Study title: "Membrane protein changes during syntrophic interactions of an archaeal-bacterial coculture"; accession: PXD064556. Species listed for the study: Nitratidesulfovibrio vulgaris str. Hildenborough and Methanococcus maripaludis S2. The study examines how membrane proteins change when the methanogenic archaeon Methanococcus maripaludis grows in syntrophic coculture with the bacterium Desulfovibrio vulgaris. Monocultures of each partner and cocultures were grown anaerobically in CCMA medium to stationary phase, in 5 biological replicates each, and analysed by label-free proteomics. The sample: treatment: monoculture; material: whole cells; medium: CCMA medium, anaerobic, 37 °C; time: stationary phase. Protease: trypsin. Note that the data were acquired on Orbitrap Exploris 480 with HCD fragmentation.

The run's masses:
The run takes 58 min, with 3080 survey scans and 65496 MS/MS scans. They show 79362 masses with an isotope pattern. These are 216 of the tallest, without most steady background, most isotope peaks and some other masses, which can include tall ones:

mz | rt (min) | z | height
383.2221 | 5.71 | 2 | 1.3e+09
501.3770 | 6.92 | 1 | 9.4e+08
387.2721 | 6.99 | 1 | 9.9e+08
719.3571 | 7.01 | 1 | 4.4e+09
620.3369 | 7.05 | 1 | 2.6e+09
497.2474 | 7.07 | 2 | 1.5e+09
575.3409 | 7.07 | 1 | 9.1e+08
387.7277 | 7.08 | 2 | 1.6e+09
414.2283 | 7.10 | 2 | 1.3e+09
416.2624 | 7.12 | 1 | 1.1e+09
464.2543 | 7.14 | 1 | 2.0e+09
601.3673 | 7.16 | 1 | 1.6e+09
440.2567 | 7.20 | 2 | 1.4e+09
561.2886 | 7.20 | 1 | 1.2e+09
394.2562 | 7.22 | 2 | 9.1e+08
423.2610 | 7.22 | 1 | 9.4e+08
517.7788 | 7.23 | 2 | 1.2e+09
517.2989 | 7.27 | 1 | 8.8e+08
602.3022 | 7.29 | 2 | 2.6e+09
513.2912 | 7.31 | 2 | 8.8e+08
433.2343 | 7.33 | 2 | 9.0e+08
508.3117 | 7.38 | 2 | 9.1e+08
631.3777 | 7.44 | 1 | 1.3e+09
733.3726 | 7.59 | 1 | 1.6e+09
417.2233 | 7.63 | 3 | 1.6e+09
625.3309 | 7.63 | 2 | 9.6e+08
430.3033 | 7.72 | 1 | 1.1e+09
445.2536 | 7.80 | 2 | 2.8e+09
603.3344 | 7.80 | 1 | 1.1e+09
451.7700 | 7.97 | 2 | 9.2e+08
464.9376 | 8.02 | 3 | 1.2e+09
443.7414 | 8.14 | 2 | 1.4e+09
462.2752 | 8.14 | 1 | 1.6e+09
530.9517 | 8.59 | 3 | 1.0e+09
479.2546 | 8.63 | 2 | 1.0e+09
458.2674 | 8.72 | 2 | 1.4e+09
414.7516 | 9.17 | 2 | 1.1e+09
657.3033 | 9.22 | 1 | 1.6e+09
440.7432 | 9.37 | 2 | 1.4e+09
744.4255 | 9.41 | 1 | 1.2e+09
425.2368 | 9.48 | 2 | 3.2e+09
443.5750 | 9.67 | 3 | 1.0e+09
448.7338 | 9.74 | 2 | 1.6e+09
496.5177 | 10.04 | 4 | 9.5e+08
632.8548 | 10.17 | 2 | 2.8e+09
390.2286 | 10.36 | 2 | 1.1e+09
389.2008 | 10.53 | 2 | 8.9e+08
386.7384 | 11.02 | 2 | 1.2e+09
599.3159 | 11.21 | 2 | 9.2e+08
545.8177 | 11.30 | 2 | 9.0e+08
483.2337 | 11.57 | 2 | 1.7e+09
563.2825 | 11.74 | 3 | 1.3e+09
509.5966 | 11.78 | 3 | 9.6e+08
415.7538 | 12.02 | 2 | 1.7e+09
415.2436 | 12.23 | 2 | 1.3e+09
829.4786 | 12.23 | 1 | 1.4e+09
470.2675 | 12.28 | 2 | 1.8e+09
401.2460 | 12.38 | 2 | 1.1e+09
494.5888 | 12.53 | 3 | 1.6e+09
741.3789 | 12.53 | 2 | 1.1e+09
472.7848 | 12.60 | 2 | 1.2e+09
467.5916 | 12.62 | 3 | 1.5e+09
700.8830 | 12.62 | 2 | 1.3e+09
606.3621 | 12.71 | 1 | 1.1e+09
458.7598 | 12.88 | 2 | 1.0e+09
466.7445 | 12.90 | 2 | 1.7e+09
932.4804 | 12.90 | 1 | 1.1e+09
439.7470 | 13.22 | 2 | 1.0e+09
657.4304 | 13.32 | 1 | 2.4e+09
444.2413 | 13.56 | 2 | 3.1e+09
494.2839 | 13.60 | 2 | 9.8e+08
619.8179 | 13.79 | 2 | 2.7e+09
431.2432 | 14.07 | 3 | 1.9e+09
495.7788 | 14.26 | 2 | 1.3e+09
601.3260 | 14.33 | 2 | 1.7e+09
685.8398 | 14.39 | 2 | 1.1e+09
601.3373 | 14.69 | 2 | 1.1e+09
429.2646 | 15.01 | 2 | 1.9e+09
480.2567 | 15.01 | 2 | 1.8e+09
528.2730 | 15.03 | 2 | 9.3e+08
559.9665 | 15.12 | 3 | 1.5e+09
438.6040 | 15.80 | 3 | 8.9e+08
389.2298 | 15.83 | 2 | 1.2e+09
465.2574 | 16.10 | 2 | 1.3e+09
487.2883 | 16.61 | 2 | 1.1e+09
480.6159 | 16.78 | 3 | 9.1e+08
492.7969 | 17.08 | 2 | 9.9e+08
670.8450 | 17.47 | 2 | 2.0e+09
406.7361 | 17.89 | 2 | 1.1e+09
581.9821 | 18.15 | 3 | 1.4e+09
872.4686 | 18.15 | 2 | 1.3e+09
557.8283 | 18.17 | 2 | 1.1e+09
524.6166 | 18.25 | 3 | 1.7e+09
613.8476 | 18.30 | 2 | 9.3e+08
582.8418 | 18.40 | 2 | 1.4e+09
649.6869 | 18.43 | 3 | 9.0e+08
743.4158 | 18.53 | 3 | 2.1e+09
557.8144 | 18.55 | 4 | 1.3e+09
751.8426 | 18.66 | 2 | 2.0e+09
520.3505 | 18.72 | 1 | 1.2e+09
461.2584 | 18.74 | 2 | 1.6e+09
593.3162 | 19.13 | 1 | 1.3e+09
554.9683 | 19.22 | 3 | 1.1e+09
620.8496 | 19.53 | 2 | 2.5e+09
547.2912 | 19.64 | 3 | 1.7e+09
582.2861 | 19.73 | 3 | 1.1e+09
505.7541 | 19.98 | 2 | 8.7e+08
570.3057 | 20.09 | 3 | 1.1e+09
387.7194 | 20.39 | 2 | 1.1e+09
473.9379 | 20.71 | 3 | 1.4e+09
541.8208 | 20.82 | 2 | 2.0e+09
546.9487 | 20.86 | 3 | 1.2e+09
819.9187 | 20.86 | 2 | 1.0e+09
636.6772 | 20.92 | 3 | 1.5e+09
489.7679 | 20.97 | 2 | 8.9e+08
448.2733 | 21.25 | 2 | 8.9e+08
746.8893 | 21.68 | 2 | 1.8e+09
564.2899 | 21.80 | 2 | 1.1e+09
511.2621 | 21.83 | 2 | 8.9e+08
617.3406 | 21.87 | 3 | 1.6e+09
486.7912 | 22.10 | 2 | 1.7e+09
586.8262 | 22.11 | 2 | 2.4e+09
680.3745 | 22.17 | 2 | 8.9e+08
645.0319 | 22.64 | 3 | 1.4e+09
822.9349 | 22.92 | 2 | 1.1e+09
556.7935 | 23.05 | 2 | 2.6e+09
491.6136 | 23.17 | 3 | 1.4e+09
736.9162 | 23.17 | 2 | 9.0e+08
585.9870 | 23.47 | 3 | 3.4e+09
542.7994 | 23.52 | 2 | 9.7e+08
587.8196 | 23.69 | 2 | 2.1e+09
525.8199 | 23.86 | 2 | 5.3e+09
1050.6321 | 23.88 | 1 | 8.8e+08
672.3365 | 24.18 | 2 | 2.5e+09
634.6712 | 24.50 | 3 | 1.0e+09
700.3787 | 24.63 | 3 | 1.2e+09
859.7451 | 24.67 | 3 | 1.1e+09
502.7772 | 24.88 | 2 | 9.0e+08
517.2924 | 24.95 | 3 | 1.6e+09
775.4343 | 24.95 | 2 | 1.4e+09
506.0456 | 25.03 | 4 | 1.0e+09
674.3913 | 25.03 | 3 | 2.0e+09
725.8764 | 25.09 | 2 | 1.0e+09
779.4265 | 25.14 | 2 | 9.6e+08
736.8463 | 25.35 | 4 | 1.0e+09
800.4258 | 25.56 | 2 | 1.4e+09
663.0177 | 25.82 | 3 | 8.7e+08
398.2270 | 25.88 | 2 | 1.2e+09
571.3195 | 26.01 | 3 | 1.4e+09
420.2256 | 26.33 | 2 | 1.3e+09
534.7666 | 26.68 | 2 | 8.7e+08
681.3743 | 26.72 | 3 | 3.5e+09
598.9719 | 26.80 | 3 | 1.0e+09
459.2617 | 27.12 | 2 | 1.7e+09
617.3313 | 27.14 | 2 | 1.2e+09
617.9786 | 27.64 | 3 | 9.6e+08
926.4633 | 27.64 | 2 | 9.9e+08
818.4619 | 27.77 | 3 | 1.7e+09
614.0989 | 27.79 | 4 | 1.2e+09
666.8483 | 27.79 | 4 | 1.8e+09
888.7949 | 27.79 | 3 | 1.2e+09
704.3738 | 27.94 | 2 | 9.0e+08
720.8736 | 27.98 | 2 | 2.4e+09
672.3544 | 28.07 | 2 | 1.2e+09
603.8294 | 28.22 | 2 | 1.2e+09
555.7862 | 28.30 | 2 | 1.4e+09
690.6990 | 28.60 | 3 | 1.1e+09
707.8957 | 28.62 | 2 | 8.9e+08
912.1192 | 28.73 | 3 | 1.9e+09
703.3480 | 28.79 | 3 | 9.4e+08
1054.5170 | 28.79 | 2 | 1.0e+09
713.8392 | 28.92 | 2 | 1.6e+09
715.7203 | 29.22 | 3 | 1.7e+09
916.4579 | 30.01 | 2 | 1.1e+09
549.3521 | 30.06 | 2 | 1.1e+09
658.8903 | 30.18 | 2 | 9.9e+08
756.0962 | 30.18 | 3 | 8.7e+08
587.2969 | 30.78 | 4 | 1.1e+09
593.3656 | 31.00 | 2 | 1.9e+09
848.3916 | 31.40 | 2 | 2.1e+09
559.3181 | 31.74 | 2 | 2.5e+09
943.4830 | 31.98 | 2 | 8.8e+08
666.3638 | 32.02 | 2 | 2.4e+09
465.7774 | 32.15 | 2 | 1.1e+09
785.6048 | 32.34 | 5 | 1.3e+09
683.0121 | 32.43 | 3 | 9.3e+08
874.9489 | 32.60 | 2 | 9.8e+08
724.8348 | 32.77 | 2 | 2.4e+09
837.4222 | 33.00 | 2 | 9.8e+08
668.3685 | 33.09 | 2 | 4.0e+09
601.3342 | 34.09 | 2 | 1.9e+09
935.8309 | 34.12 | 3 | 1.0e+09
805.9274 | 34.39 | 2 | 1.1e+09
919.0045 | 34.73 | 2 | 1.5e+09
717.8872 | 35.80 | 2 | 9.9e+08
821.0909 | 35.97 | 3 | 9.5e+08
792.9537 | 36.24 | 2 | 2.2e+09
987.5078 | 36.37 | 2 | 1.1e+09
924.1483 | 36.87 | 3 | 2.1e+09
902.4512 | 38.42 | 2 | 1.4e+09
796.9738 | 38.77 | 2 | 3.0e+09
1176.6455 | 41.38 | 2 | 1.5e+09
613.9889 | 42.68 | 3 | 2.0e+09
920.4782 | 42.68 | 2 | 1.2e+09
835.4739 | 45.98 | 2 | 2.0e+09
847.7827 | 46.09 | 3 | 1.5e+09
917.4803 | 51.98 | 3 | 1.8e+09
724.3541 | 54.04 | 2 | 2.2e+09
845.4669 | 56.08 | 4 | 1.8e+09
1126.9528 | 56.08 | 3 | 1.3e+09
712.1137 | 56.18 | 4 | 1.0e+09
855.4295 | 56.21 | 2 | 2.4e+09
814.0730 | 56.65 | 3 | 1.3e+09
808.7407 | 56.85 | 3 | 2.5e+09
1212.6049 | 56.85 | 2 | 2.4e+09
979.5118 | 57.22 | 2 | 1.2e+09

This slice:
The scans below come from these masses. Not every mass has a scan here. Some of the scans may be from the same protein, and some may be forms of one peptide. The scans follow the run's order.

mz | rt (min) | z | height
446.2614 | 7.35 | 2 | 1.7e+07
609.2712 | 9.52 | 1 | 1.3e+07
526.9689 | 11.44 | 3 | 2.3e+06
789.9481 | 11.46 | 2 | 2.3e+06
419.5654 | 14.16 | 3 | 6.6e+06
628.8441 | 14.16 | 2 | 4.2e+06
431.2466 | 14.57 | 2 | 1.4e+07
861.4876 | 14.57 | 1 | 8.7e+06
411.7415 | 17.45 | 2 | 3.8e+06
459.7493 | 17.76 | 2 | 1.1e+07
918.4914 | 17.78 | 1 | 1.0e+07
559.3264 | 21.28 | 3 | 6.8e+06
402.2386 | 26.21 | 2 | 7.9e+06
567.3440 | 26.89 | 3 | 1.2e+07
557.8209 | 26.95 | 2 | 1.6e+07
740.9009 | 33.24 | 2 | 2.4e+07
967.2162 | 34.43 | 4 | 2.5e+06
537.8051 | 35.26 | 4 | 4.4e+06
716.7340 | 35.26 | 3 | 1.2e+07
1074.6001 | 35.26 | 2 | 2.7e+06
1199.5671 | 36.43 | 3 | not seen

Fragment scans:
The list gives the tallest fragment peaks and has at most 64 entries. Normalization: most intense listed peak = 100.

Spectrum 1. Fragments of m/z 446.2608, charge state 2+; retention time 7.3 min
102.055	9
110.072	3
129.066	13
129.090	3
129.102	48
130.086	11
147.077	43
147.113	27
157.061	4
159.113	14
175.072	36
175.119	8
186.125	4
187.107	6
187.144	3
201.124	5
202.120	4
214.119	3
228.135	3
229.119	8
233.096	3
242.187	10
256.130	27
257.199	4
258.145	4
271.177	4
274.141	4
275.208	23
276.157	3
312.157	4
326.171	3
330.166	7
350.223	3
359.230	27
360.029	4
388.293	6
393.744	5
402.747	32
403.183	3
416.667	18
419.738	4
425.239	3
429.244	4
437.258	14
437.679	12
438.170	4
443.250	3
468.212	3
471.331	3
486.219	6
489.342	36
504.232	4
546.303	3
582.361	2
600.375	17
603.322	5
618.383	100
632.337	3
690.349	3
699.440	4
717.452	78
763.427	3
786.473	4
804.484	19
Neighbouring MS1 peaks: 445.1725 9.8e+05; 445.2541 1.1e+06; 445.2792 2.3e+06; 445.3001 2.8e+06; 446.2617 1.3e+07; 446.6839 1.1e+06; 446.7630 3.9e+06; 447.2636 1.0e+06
Fragment ions: 147.113 y1 +K, 275.208 y2 +K, 388.293 y3 +I, 489.342 y4 +T, 618.383 y5 +E, 717.452 y6 +V, 359.230 y6^2, 804.484 y7 +S, 402.747 y7^2, 175.072 b2 +SS, 274.141 b3 +V, 403.183 b4 +E, 504.232 b5 +T, 129.102 y1-H2O, 130.086 y1-NH3, 257.199 y2-H2O, 471.331 y4-H2O, 600.375 y5-H2O, 699.440 y6-H2O, 350.223 y6-H2O^2, 786.473 y7-H2O, 393.744 y7-H2O^2, 157.061 b2-H2O, 256.130 b3-H2O, 486.219 b5-H2O, 147.077 a2, 437.258 p-H2O^2, 159.113 internal-SV-CO, 187.107 internal-SV, 201.124 internal-VE-CO, 229.119 internal-VE, 242.187 internal-IK, 312.157 internal-VET-H2O, 330.166 internal-VET, 443.250 internal-VETI, 102.055 imm(E)
Ranking:
- SSVETIKK	99%
Source protein: Alanine racemase (alr, Q6LX41)

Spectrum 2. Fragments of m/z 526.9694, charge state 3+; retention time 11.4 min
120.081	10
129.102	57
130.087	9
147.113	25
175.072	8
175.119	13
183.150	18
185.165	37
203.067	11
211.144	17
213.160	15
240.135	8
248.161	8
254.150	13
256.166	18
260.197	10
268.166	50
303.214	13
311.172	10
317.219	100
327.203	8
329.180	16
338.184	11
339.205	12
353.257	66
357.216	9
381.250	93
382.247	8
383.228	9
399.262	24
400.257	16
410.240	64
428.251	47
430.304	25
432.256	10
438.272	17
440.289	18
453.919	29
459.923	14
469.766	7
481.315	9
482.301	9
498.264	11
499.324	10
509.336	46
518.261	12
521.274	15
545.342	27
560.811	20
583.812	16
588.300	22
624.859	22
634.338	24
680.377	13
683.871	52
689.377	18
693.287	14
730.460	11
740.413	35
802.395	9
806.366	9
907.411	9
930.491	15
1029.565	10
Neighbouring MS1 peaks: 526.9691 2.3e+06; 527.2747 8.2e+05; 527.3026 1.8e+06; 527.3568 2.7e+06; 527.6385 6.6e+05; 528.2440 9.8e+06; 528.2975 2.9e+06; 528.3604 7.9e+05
Fragment ions: 147.113 y1 +K, 248.161 y2 +T, 588.300 y5 +PEN, 802.395 y7 +DV, 930.491 y8 +K, 1029.565 y9 +V, 583.812 y10^2 +H, 634.338 y11^2 +T, 683.871 y12^2 +V, 740.413 y13^2 +L, 213.160 b2 +VL, 129.102 y1-H2O, 130.087 y1-NH3, 185.165 a2
Ranking:
- VLVTHVKDVPENTK	99%
Source protein: Alanine racemase (alr, Q6LX41)

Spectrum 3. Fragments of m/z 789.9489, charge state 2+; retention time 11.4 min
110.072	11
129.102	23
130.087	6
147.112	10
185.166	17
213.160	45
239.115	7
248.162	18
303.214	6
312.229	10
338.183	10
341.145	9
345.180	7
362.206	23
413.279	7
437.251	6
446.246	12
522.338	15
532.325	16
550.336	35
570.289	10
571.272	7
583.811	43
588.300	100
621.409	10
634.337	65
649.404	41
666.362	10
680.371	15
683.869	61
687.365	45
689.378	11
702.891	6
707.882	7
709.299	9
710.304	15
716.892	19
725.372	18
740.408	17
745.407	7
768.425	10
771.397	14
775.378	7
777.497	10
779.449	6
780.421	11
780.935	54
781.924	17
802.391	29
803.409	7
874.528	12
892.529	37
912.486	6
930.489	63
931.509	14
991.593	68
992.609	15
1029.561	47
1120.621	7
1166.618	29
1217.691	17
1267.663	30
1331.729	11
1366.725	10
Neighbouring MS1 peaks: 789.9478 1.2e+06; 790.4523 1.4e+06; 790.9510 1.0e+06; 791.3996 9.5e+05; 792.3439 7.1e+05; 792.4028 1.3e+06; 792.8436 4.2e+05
The same neutral mass as scan 2, at another charge and at about the same time. The peaks in common include that scan's y5, y7, y8, y9, y10^2, y11^2, y12^2 and y13^2.
Fragment ions: 147.112 y1 +K, 248.162 y2 +T, 362.206 y3 +N, 588.300 y5 +PE, 687.365 y6 +V, 802.391 y7 +D, 930.489 y8 +K, 1029.561 y9 +V, 1166.618 y10 +H, 583.811 y10^2, 1267.663 y11 +T, 634.337 y11^2, 1366.725 y12 +V, 683.869 y12^2, 740.408 y13^2 +L, 213.160 b2 +VL, 312.229 b3 +V, 413.279 b4 +T, 550.336 b5 +H, 649.404 b6 +V, 777.497 b7 +K, 892.529 b8 +D, 991.593 b9 +V, 1217.691 b11 +PE, 1331.729 b12 +N, 666.362 b12^2, 716.892 b13^2 +T, 129.102 y1-H2O, 130.087 y1-NH3, 345.180 y3-NH3, 570.289 y5-H2O, 571.272 y5-NH3, 912.486 y8-H2O, 532.325 b5-H2O, 707.882 b13-H2O^2, 185.166 a2, 522.338 a5, 621.409 a6, 780.935 p-H2O^2, 239.115 internal-TH, 338.183 internal-VTH, 341.145 internal-PEN, 437.251 internal-VTHV, 110.072 imm(H)
Ranking:
- VLVTHVKDVPENTK	99%
Source protein: Alanine racemase (alr, Q6LX41)

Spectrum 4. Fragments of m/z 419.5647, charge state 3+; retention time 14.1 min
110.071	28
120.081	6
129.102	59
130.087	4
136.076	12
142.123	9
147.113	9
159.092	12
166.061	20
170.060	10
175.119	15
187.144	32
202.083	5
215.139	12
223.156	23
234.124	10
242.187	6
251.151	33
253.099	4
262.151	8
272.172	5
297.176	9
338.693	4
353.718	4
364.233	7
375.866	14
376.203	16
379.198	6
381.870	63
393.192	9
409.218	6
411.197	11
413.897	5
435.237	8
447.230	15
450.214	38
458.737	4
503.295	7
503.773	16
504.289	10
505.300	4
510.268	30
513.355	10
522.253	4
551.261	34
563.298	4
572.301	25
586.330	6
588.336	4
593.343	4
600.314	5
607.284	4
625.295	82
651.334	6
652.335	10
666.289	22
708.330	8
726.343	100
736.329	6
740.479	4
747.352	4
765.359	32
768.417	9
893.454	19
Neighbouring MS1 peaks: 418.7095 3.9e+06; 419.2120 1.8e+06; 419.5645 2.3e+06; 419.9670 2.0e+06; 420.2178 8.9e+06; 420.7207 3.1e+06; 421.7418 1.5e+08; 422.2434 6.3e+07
Fragment ions: 175.119 y1 +R, 262.151 y2 +S, 393.192 y3 +M, 450.214 y4 +G, 551.261 y5 +T, 666.289 y6 +D, 765.359 y7 +V, 893.454 y8 +K, 447.230 y8^2, 503.773 y9^2 +I, 572.301 y10^2 +H, 381.870 y10^3, 251.151 b2 +IH, 364.233 b3 +I, 353.718 b6^2 +KVD, 747.352 y7-H2O, 563.298 y10-H2O^2, 223.156 a2, 110.071 imm(H)
Ranking:
- IHIKVDTGMSR	99%
Source protein: Alanine racemase (alr, Q6LX41)

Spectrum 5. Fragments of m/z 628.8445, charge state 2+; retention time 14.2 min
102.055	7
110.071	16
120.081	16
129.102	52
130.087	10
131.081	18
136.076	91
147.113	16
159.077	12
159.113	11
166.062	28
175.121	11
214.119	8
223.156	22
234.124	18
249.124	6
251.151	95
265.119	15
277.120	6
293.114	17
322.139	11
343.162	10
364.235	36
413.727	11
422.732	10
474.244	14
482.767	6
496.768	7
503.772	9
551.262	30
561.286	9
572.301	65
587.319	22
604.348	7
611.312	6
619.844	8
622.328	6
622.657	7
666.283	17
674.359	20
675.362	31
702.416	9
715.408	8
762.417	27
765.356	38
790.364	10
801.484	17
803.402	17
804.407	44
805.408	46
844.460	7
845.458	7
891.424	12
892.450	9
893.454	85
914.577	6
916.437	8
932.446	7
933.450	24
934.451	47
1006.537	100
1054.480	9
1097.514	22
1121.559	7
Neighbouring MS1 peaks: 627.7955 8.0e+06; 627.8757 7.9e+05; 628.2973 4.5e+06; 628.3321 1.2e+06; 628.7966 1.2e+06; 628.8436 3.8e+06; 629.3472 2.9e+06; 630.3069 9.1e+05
The same neutral mass as scan 4, at another charge and at about the same time. Recurring here: that scan's b3, y1, y5, y6, y7, y8, y9^2 and y10^2.
Fragment ions: 175.121 y1 +R, 551.262 y5, 666.283 y6 +D, 765.356 y7 +V, 893.454 y8 +K, 1006.537 y9 +I, 503.772 y9^2, 572.301 y10^2 +H, 251.151 b2 +IH, 364.235 b3 +I, 223.156 a2, 619.844 p-H2O^2, 110.071 imm(H)
Ranking:
- IHIKVDTGMSR	99%
Source protein: Alanine racemase (alr, Q6LX41)
Looks chimeric with: SAYEESLNNAR (2+), giving 159.077 b2, 322.139 b3, 474.244 y4, 674.359 y6, 803.402 y7, 932.446 y8

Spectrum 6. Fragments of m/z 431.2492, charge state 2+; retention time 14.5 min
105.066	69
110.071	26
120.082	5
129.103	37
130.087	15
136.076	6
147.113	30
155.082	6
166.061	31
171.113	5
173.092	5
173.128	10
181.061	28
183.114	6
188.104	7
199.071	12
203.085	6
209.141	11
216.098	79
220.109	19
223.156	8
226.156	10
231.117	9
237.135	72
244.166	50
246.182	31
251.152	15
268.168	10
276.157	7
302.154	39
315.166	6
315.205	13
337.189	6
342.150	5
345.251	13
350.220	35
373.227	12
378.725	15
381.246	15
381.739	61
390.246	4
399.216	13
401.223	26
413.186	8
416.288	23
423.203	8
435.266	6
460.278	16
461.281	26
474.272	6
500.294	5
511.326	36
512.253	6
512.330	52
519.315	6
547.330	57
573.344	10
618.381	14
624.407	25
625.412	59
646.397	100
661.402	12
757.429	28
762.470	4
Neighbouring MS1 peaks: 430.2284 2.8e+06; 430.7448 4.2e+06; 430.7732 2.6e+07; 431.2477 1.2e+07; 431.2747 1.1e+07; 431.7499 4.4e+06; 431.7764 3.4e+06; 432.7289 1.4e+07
Fragment ions: 147.113 y1 +K, 246.182 y2 +V, 345.251 y3 +V, 416.288 y4 +A, 547.330 y5 +M, 646.397 y6 +V, 216.098 b2 +SQ, 315.166 b3 +V, 129.103 y1-H2O, 130.087 y1-NH3, 757.429 y7-NH3, 199.071 b2-NH3, 188.104 a2, 302.154 internal-VMA, 401.223 internal-VMAV
Ranking:
- SQVMAVVK	99%
Source protein: Alanine racemase (alr, Q6LX41)
Looks chimeric with: VHLPVAPK (2+), giving 237.135 b2, 244.166 y2, 315.205 y3, 350.220 b3, 511.326 y5, 624.407 y6

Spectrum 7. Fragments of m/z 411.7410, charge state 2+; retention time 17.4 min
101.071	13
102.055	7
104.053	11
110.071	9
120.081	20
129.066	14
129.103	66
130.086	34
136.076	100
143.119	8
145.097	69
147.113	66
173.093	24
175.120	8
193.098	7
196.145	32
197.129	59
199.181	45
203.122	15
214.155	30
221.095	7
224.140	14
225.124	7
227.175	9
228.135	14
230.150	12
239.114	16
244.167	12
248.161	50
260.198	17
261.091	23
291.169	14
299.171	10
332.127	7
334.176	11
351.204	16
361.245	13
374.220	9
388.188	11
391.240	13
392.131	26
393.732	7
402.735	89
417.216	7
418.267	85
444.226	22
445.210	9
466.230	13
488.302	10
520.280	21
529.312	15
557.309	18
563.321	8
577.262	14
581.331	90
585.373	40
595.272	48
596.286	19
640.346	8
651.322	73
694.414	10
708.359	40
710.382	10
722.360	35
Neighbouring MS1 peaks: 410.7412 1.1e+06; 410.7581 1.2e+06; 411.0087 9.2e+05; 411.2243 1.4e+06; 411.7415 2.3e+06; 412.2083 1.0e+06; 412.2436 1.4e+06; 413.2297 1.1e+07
Fragment ions: 147.113 y1 +K, 248.161 y2 +T, 361.245 y3 +L, 418.267 y4 +G, 581.331 y5 +Y, 291.169 y5^2, 694.414 y6 +I, 129.103 y1-H2O, 130.086 y1-NH3, 230.150 y2-H2O, 563.321 y5-H2O, 224.140 b2-H2O, 225.124 b2-NH3, 388.188 b3-NH3, 444.226 b4-H2O, 445.210 b4-NH3, 557.309 b5-H2O, 101.071 a1, 214.155 a2, 402.735 p-H2O^2, 193.098 internal-YG-CO, 221.095 internal-YG, 334.176 internal-IYG, 136.076 imm(Y)
Ranking:
- QIYGLTK	99%
Source protein: Pyruvate ferredoxin oxidoreductase, beta subunit (porB, Q72BR4, Nitratidesulfovibrio vulgaris)

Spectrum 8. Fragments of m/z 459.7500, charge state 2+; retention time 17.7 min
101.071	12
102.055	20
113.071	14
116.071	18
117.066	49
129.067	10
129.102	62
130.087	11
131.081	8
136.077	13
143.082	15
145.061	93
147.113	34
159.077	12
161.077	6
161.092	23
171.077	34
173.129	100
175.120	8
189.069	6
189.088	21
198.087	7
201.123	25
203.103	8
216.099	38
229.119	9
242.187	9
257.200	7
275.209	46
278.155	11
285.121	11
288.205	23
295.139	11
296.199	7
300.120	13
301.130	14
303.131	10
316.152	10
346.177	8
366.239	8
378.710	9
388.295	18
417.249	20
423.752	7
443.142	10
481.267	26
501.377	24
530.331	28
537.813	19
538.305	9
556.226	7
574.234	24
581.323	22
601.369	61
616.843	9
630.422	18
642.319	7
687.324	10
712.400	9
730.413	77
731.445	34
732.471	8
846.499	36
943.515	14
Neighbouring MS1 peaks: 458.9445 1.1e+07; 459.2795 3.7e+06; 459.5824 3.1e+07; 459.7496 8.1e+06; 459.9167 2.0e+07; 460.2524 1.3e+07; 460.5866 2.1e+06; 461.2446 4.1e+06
Fragment ions: 175.120 y1 +R, 288.205 y2 +L, 417.249 y3 +E, 530.331 y4 +L, 601.369 y5 +A, 730.413 y6 +E, 189.088 b2 +ST, 712.400 y6-H2O, 171.077 b2-H2O, 300.120 b3-H2O, 161.092 a2, 102.055 imm(E)
Ranking:
- STEALELR	99%
Source protein: Alanine racemase (alr, Q6LX41)

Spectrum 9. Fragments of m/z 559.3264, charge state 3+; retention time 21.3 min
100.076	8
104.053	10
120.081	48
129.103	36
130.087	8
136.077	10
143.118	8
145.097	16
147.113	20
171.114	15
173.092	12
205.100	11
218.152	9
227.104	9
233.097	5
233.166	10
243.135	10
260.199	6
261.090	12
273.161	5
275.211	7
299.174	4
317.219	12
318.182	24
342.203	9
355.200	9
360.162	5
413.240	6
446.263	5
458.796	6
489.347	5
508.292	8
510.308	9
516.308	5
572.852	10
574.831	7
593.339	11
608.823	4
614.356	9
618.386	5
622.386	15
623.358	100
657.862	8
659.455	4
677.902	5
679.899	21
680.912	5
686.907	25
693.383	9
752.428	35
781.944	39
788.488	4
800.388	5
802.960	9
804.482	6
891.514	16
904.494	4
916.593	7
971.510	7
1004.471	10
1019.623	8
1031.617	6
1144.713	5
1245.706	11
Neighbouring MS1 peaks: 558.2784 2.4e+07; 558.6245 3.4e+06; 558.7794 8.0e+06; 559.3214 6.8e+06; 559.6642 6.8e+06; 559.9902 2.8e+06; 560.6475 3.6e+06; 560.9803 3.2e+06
Compared with scan 1, this peptide measures about 784.45 Da heavier. Recurring here: that scan's y1, y2, y4, y5 and y7.
Fragment ions: 147.113 y1 +K, 275.211 y2 +K, 489.347 y4 +TI, 618.386 y5 +E, 804.482 y7 +SV, 891.514 y8 +S, 446.263 y8^2, 1019.623 y9 +K, 510.308 y9^2, 574.831 y10^2 +E, 1245.706 y11 +P, 623.358 y11^2, 679.899 y12^2 +L, 781.944 y14^2 +GF, 171.114 b2 +LG, 318.182 b3 +F, 129.103 y1-H2O, 130.087 y1-NH3, 614.356 y11-H2O^2, 143.118 a2, 227.104 internal-PE, 355.200 internal-PEK, 120.081 imm(F)
Ranking:
- LGFLPEKSSVETIKK	99%
Source protein: Alanine racemase (alr, Q6LX41)

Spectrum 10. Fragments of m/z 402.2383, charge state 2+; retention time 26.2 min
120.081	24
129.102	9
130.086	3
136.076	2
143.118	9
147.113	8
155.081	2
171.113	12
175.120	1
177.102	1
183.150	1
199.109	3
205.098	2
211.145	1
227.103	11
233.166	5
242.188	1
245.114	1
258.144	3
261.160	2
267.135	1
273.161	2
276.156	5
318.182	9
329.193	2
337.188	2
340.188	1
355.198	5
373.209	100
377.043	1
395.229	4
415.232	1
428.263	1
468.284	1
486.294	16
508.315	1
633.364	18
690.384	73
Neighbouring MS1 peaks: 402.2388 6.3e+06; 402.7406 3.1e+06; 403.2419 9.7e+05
Compared with scan 9, this peptide measures about 872.50 Da lighter. Shared peaks include that scan's b2, b3 and y1. Moved by the same mass: that scan's y11 to 373.209 (y3 here).
Fragment ions: 147.113 y1 +K, 276.156 y2 +E, 373.209 y3 +P, 486.294 y4 +L, 633.364 y5 +F, 690.384 y6 +G, 171.113 b2 +LG, 318.182 b3 +F, 129.102 y1-H2O, 130.086 y1-NH3, 258.144 y2-H2O, 355.198 y3-H2O, 468.284 y4-H2O, 143.118 a2, 177.102 internal-GF-CO, 183.150 internal-LP-CO, 199.109 internal-PE-CO, 205.098 internal-GF, 211.145 internal-LP, 227.103 internal-PE, 233.166 internal-FL-CO, 261.160 internal-FL, 340.188 internal-LPE, 415.232 internal-GFLP, 120.081 imm(F)
Ranking:
- LGFLPEK	99%
Source protein: Alanine racemase (alr, Q6LX41)

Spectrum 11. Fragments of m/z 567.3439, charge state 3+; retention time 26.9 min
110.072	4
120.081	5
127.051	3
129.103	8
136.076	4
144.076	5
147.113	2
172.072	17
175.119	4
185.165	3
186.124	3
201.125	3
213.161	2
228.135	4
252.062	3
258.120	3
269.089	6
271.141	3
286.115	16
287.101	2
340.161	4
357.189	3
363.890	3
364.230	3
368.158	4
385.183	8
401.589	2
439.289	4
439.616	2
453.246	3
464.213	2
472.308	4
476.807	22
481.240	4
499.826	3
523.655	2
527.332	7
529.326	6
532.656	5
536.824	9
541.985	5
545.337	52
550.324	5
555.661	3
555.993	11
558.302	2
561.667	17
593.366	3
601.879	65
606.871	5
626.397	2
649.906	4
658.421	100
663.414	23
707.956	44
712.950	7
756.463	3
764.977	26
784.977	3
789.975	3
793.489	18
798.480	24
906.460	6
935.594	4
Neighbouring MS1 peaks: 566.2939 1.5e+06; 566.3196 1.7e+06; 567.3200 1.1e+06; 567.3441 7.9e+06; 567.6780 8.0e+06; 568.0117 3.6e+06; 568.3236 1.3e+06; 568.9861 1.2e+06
Fragment ions: 175.119 y1 +R, 527.332 y5, 626.397 y6 +V, 476.807 y9^2 +GLR, 545.337 y10^2 +H, 601.879 y11^2 +I, 658.421 y12^2 +L, 707.956 y13^2 +V, 472.308 y13^3, 764.977 y14^2 +N, 793.489 y15^2 +G, 529.326 y15^3, 172.072 b2 +NG, 286.115 b3 +N, 385.183 b4 +V, 536.824 y10-NH3^2, 593.366 y11-NH3^2, 649.906 y12-NH3^2, 756.463 y14-NH3^2, 784.977 y15-NH3^2, 269.089 b3-NH3, 368.158 b4-NH3, 481.240 b5-NH3, 144.076 a2, 258.120 a3, 357.189 a4, 561.667 p-NH3^3, 185.165 internal-VL-CO, 213.161 internal-VL, 271.141 internal-GNV, 110.072 imm(H)
Ranking:
- NGNVLIHGLRVPVVGR	99%
Source protein: Alanine racemase (alr, Q6LX41)

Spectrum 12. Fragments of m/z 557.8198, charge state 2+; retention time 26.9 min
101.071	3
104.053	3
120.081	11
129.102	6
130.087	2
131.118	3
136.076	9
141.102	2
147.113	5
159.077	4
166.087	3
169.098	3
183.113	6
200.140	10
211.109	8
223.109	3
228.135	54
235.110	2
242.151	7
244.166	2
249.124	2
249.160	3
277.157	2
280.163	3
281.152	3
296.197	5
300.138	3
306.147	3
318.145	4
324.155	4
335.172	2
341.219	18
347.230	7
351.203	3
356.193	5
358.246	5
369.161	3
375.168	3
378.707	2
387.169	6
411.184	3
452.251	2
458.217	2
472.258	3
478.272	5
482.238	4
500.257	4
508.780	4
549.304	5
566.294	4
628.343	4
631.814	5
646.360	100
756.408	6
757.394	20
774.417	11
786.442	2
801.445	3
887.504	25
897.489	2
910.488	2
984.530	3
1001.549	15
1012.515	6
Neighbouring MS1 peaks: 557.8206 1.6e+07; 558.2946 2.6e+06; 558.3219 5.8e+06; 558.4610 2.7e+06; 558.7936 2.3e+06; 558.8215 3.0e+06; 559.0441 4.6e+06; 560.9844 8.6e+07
Fragment ions: 147.113 y1 +K, 347.230 y3 +SL, 478.272 y4 +M, 549.304 y5 +A, 646.360 y6 +P, 774.417 y7 +Q, 887.504 y8 +L, 1001.549 y9 +N, 228.135 b2 +IN, 341.219 b3 +L, 129.102 y1-H2O, 130.087 y1-NH3, 628.343 y6-H2O, 756.408 y7-H2O, 757.394 y7-NH3, 378.707 y7-H2O^2, 984.530 y9-NH3, 211.109 b2-NH3, 452.251 b4-NH3, 200.140 a2, 141.102 internal-PA-CO, 169.098 internal-PA, 242.151 internal-LQ, 300.138 internal-PAM, 356.193 internal-NLQ, 387.169 internal-PAMS, 500.257 internal-PAMSL, 101.071 imm(Q), 104.053 imm(M)
Ranking:
- INLQPAMSLK	99%
Source protein: Alanine racemase (alr, Q6LX41)

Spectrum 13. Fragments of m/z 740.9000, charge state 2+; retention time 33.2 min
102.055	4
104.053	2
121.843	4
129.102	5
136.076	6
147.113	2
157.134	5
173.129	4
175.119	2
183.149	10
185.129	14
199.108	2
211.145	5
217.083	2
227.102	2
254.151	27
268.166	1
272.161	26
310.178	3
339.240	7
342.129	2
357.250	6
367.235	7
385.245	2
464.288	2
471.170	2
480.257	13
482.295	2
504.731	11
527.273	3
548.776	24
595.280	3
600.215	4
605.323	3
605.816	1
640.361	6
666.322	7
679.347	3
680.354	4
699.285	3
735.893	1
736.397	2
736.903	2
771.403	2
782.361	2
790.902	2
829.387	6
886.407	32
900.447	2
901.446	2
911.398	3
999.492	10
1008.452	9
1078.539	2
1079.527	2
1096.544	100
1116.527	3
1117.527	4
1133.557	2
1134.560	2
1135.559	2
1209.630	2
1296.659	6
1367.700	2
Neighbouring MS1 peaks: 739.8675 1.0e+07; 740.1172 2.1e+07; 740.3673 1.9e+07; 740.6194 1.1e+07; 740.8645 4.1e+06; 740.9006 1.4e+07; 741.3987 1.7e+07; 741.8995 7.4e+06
Fragment ions: 175.119 y1 +R, 480.257 y4 +GFT, 595.280 y5 +D, 666.322 y6 +A, 829.387 y7 +Y, 886.407 y8 +G, 999.492 y9 +I, 1096.544 y10 +P, 548.776 y10^2, 1209.630 y11 +L, 605.323 y11^2, 1296.659 y12 +S, 1367.700 y13 +A, 185.129 b2 +IA, 272.161 b3 +S, 385.245 b4 +L, 482.295 b5 +P, 1078.539 y10-H2O, 1079.527 y10-NH3, 254.151 b3-H2O, 367.235 b4-H2O, 464.288 b5-H2O, 157.134 a2, 357.250 a4, 183.149 internal-LP-CO, 211.145 internal-LP, 268.166 internal-PIG, 136.076 imm(Y)
Ranking:
- IASLPIGYADGFTR	99%
Source protein: Alanine racemase (alr, Q6LX41)
Looks chimeric with: RAPMAIMESEKIIYSEVPEDEEVYK (4+), giving 147.113 y1, 310.178 y2, 527.273 b5, 640.361 b6, 771.403 b7, 782.361 y6, 900.447 b8, 911.398 y7, 1008.452 y8, 1116.527 b10

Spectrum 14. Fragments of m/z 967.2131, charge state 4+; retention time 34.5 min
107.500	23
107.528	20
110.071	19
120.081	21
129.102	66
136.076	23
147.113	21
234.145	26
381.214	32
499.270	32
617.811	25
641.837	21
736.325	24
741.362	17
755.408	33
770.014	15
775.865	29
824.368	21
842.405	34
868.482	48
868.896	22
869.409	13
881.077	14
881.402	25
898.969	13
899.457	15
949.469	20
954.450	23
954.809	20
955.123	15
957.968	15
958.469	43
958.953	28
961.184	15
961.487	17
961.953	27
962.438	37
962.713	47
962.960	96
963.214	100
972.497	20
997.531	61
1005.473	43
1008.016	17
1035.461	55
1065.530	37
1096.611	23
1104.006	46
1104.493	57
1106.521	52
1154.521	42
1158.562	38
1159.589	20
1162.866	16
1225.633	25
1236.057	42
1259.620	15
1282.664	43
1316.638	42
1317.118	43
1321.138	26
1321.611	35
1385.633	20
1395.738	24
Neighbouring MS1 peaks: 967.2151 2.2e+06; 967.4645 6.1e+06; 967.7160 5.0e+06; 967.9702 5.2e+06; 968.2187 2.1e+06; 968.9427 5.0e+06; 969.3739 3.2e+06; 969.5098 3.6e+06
Fragment ions: 147.113 y1 +K, 234.145 y2 +S, 381.214 y3 +F, 741.362 y6 +TMQ, 842.405 y7 +T, 1005.473 y8 +Y, 1106.521 y9 +T, 617.811 y10^2 +K, 775.865 y13^2 +NSD, 868.896 y15^2 +AD, 1035.461 y18^2 +FAD, 736.325 y19^3 +H, 1154.521 y20^2 +T, 770.014 y20^3, 1236.057 y21^2 +Y, 824.368 y21^3, 881.077 y23^3 +GI, 1385.633 y24^2 +E, 755.408 b6, 868.482 b7 +I, 997.531 b8 +E, 499.270 b8^2, 1096.611 b9 +V, 1225.633 b10 +E, 1282.664 b11 +G, 641.837 b11^2, 1395.738 b12 +I, 898.969 b15^2 +YTH, 972.497 b16^2 +F, 1008.016 b17^2 +A, 1065.530 b18^2 +D, 1158.562 b20^2 +AD, 954.450 b25^3, 129.102 y1-H2O, 962.713 p-H2O^4, 962.960 p-NH3^4, 110.071 imm(H), 120.081 imm(F), 136.076 imm(Y), 963.214 p-NH3^4 iso1
Ranking:
- IRELENIEVEGIYTHFADADNSDKTYTTMQFSK	99%
Source protein: Alanine racemase (alr, Q6LX41)

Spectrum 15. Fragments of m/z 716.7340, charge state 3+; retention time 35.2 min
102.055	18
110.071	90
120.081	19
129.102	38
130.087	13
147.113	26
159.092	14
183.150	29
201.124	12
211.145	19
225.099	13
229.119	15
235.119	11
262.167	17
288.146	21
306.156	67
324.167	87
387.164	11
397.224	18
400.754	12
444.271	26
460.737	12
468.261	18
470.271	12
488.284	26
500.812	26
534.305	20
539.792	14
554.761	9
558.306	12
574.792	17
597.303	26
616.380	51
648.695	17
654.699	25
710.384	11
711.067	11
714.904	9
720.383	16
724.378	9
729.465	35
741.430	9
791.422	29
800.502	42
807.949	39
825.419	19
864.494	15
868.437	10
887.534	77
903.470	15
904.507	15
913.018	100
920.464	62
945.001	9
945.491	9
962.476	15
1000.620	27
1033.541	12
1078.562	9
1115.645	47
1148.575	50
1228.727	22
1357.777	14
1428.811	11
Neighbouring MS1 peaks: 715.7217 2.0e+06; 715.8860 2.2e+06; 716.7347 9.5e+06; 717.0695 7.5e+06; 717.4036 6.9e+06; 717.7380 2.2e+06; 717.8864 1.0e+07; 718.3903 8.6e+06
Fragment ions: 147.113 y1 +K, 488.284 y4 +NNI, 616.380 y5 +K, 729.465 y6 +I, 800.502 y7 +A, 400.754 y7^2, 887.534 y8 +S, 444.271 y8^2, 1000.620 y9 +L, 500.812 y9^2, 1115.645 y10 +D, 1228.727 y11 +I, 1357.777 y12 +E, 1428.811 y13 +A, 714.904 y13^2, 807.949 y14^2 +W, 864.494 y15^2 +I, 913.018 y16^2 +P, 654.699 y17^3 +H, 324.167 b3 +VSH, 534.305 b5 +PI, 720.383 b6 +W, 791.422 b7 +A, 920.464 b8 +E, 460.737 b8^2, 1033.541 b9 +I, 1148.575 b10 +D, 574.792 b10^2, 945.001 b17^2, 129.102 y1-H2O, 130.087 y1-NH3, 470.271 y4-H2O, 904.507 y16-NH3^2, 306.156 b3-H2O, 183.150 internal-PI-CO, 201.124 internal-LS, 211.145 internal-PI, 225.099 internal-SH, 229.119 internal-ID, 235.119 internal-HP, 397.224 internal-PIW, 468.261 internal-PIWA, 597.303 internal-PIWAE, 102.055 imm(E), 110.071 imm(H), 159.092 imm(W)
Ranking:
- VSHPIWAEIDLSAIKNNIK	99%
Source protein: Alanine racemase (alr, Q6LX41)

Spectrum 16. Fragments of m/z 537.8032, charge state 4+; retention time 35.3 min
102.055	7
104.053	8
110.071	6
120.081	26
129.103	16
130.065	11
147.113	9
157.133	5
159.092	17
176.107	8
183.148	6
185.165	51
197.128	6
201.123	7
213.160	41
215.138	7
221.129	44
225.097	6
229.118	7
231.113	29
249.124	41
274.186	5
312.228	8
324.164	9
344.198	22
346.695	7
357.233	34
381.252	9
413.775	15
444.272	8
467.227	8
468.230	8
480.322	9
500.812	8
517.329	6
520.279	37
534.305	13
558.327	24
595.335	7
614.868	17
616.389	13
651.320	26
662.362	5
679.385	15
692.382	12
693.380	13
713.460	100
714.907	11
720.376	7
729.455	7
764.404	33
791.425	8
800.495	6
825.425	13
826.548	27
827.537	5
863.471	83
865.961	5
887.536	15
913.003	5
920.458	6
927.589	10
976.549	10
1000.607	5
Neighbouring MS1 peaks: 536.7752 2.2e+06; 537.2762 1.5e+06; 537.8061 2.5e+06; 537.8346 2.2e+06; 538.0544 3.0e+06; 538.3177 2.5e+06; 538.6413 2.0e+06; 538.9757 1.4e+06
Same neutral mass as scan 15, in a different charge state and at about the same time. Recurring here: that scan's y6, y7, y8, y8^2, y9, y9^2, y13^2 and y16^2.
Fragment ions: 147.113 y1 +K, 616.389 y5, 729.455 y6 +I, 800.495 y7 +A, 887.536 y8 +S, 444.272 y8^2, 1000.607 y9 +L, 500.812 y9^2, 558.327 y10^2 +D, 614.868 y11^2 +I, 679.385 y12^2 +E, 714.907 y13^2 +A, 913.003 y16^2 +PIW, 324.164 b3 +VSH, 534.305 b5 +PI, 720.376 b6 +W, 791.425 b7 +A, 920.458 b8 +E, 129.103 y1-H2O, 102.055 imm(E), 110.071 imm(H), 159.092 imm(W)
Ranking:
- VSHPIWAEIDLSAIKNNIK	99%
Source protein: Alanine racemase (alr, Q6LX41)

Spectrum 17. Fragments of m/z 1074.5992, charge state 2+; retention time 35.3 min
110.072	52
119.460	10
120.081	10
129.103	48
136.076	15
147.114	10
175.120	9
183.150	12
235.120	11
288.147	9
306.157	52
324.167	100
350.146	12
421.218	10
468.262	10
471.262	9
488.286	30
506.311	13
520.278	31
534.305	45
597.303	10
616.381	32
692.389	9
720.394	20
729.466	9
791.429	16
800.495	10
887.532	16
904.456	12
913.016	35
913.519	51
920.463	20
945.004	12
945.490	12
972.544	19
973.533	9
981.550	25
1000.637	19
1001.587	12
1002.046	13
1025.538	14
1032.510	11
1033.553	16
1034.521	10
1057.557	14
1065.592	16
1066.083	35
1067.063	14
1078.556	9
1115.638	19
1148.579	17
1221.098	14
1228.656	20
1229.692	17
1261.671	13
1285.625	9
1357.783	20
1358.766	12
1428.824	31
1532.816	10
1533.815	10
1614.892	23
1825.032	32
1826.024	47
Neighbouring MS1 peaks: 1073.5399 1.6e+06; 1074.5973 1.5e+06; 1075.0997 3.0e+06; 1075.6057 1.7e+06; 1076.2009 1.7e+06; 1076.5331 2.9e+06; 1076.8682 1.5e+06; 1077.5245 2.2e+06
The same neutral mass as scan 16, in a different charge state and at about the same time. The peaks in common include scan 16's b7, b8, y1, y5, y6, y7, y8 and y16^2.
Fragment ions: 147.114 y1 +K, 488.286 y4 +NNI, 616.381 y5 +K, 729.466 y6 +I, 800.495 y7 +A, 887.532 y8 +S, 1115.638 y10 +DL, 1357.783 y12 +EI, 1428.824 y13 +A, 1614.892 y14 +W, 1825.032 y16 +PI, 913.016 y16^2, 981.550 y17^2 +H, 324.167 b3 +VSH, 421.218 b4 +P, 534.305 b5 +I, 720.394 b6 +W, 791.429 b7 +A, 920.463 b8 +E, 1033.553 b9 +I, 1148.579 b10 +D, 1261.671 b11 +L, 1532.816 b14 +SAI, 945.004 b17^2 +KNN, 129.103 y1-H2O, 471.262 y4-NH3, 972.544 y17-H2O^2, 306.157 b3-H2O, 506.311 a5, 692.389 a6, 1065.592 p-H2O^2, 1066.083 p-NH3^2, 235.120 internal-HP, 468.262 internal-PIWA, 597.303 internal-PIWAE, 110.072 imm(H), 913.519 y16^2 iso1, 1533.815 b14 iso1, 1826.024 y16 iso1
Ranking:
- VSHPIWAEIDLSAIKNNIK	99%
Source protein: Alanine racemase (alr, Q6LX41)

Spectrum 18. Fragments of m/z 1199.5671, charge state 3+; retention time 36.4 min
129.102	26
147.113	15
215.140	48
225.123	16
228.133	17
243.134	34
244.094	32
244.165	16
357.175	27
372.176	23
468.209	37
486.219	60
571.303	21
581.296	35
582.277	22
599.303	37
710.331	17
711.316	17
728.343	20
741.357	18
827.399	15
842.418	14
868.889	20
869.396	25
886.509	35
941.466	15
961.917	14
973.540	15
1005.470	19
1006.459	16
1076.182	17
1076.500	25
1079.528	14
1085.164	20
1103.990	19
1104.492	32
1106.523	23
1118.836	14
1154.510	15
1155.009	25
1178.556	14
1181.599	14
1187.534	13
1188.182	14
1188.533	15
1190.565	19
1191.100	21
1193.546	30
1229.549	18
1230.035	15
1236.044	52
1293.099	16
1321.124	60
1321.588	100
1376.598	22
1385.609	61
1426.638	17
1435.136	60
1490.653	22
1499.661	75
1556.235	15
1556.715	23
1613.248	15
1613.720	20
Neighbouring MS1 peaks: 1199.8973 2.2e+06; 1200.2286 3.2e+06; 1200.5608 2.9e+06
Compared with scan 14, this peptide measures about 269.14 Da lighter. Recurring here: scan 14's y6, y7, y8, y9, y15^2, y20^2, y21^2 and y24^2.
Fragment ions: 147.113 y1 +K, 741.357 y6, 842.418 y7 +T, 1005.470 y8 +Y, 1106.523 y9 +T, 868.889 y15^2, 961.917 y17^2 +AD, 1103.990 y19^2 +HF, 1154.510 y20^2 +T, 1236.044 y21^2 +Y, 1385.609 y24^2 +EGI, 1435.136 y25^2 +V, 1499.661 y26^2 +E, 1556.235 y27^2 +I, 1613.248 y28^2 +N, 1118.836 y29^3 +E, 243.134 b2 +EL, 372.176 b3 +E, 486.219 b4 +N, 599.303 b5 +I, 728.343 b6 +E, 827.399 b7 +V, 129.102 y1-H2O, 1376.598 y24-H2O^2, 1426.638 y25-NH3^2, 1490.653 y26-H2O^2, 225.123 b2-H2O, 468.209 b4-H2O, 581.296 b5-H2O, 582.277 b5-NH3, 710.331 b6-H2O, 711.316 b6-NH3, 215.140 a2, 571.303 a5, 1193.546 p-H2O^3, 228.133 internal-NI, 244.094 internal-EN, 357.175 internal-LEN, 869.396 y15^2 iso1, 1104.492 y19^2 iso1, 1155.009 y20^2 iso1
Ranking:
- ELENIEVEGIYTHFADADNSDKTYTTMQFSK	90%
Source protein: Alanine racemase (alr, Q6LX41)

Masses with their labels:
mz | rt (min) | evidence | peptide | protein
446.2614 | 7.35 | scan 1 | SSVETIKK | alr
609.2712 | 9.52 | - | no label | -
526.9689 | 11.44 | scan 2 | VLVTHVKDVPENTK | alr
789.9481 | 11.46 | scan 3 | VLVTHVKDVPENTK | alr
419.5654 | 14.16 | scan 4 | IHIKVDTGMSR | alr
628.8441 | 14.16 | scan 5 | IHIKVDTGMSR | alr
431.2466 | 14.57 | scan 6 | SQVMAVVK | alr
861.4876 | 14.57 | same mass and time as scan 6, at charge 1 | SQVMAVVK | alr
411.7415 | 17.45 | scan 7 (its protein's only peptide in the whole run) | QIYGLTK | porB (rests on one peptide)
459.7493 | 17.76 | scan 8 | STEALELR | alr
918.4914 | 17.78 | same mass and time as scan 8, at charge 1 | STEALELR | alr
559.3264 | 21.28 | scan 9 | LGFLPEKSSVETIKK | alr
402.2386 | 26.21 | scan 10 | LGFLPEK | alr
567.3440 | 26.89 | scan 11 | NGNVLIHGLRVPVVGR | alr
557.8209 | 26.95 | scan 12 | INLQPAMSLK | alr
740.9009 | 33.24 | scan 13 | IASLPIGYADGFTR | alr
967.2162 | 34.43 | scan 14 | IRELENIEVEGIYTHFADADNSDKTYTTMQFSK | alr
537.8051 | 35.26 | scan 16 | VSHPIWAEIDLSAIKNNIK | alr
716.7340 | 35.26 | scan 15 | VSHPIWAEIDLSAIKNNIK | alr
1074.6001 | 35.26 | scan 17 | VSHPIWAEIDLSAIKNNIK | alr
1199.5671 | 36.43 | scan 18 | ELENIEVEGIYTHFADADNSDKTYTTMQFSK | alr

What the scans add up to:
- Scans 1, 2, 3, 4, 5, 6, 8, 9, 10, 11, 12, 13, 14, 15, 16, 17 and 18: 13 peptides of Alanine racemase (alr, Q6LX41). These scans cover residues 2-20, 30-37, 65-72, 125-183, 240-263, 278-291 and 295-310 of its 373 residues.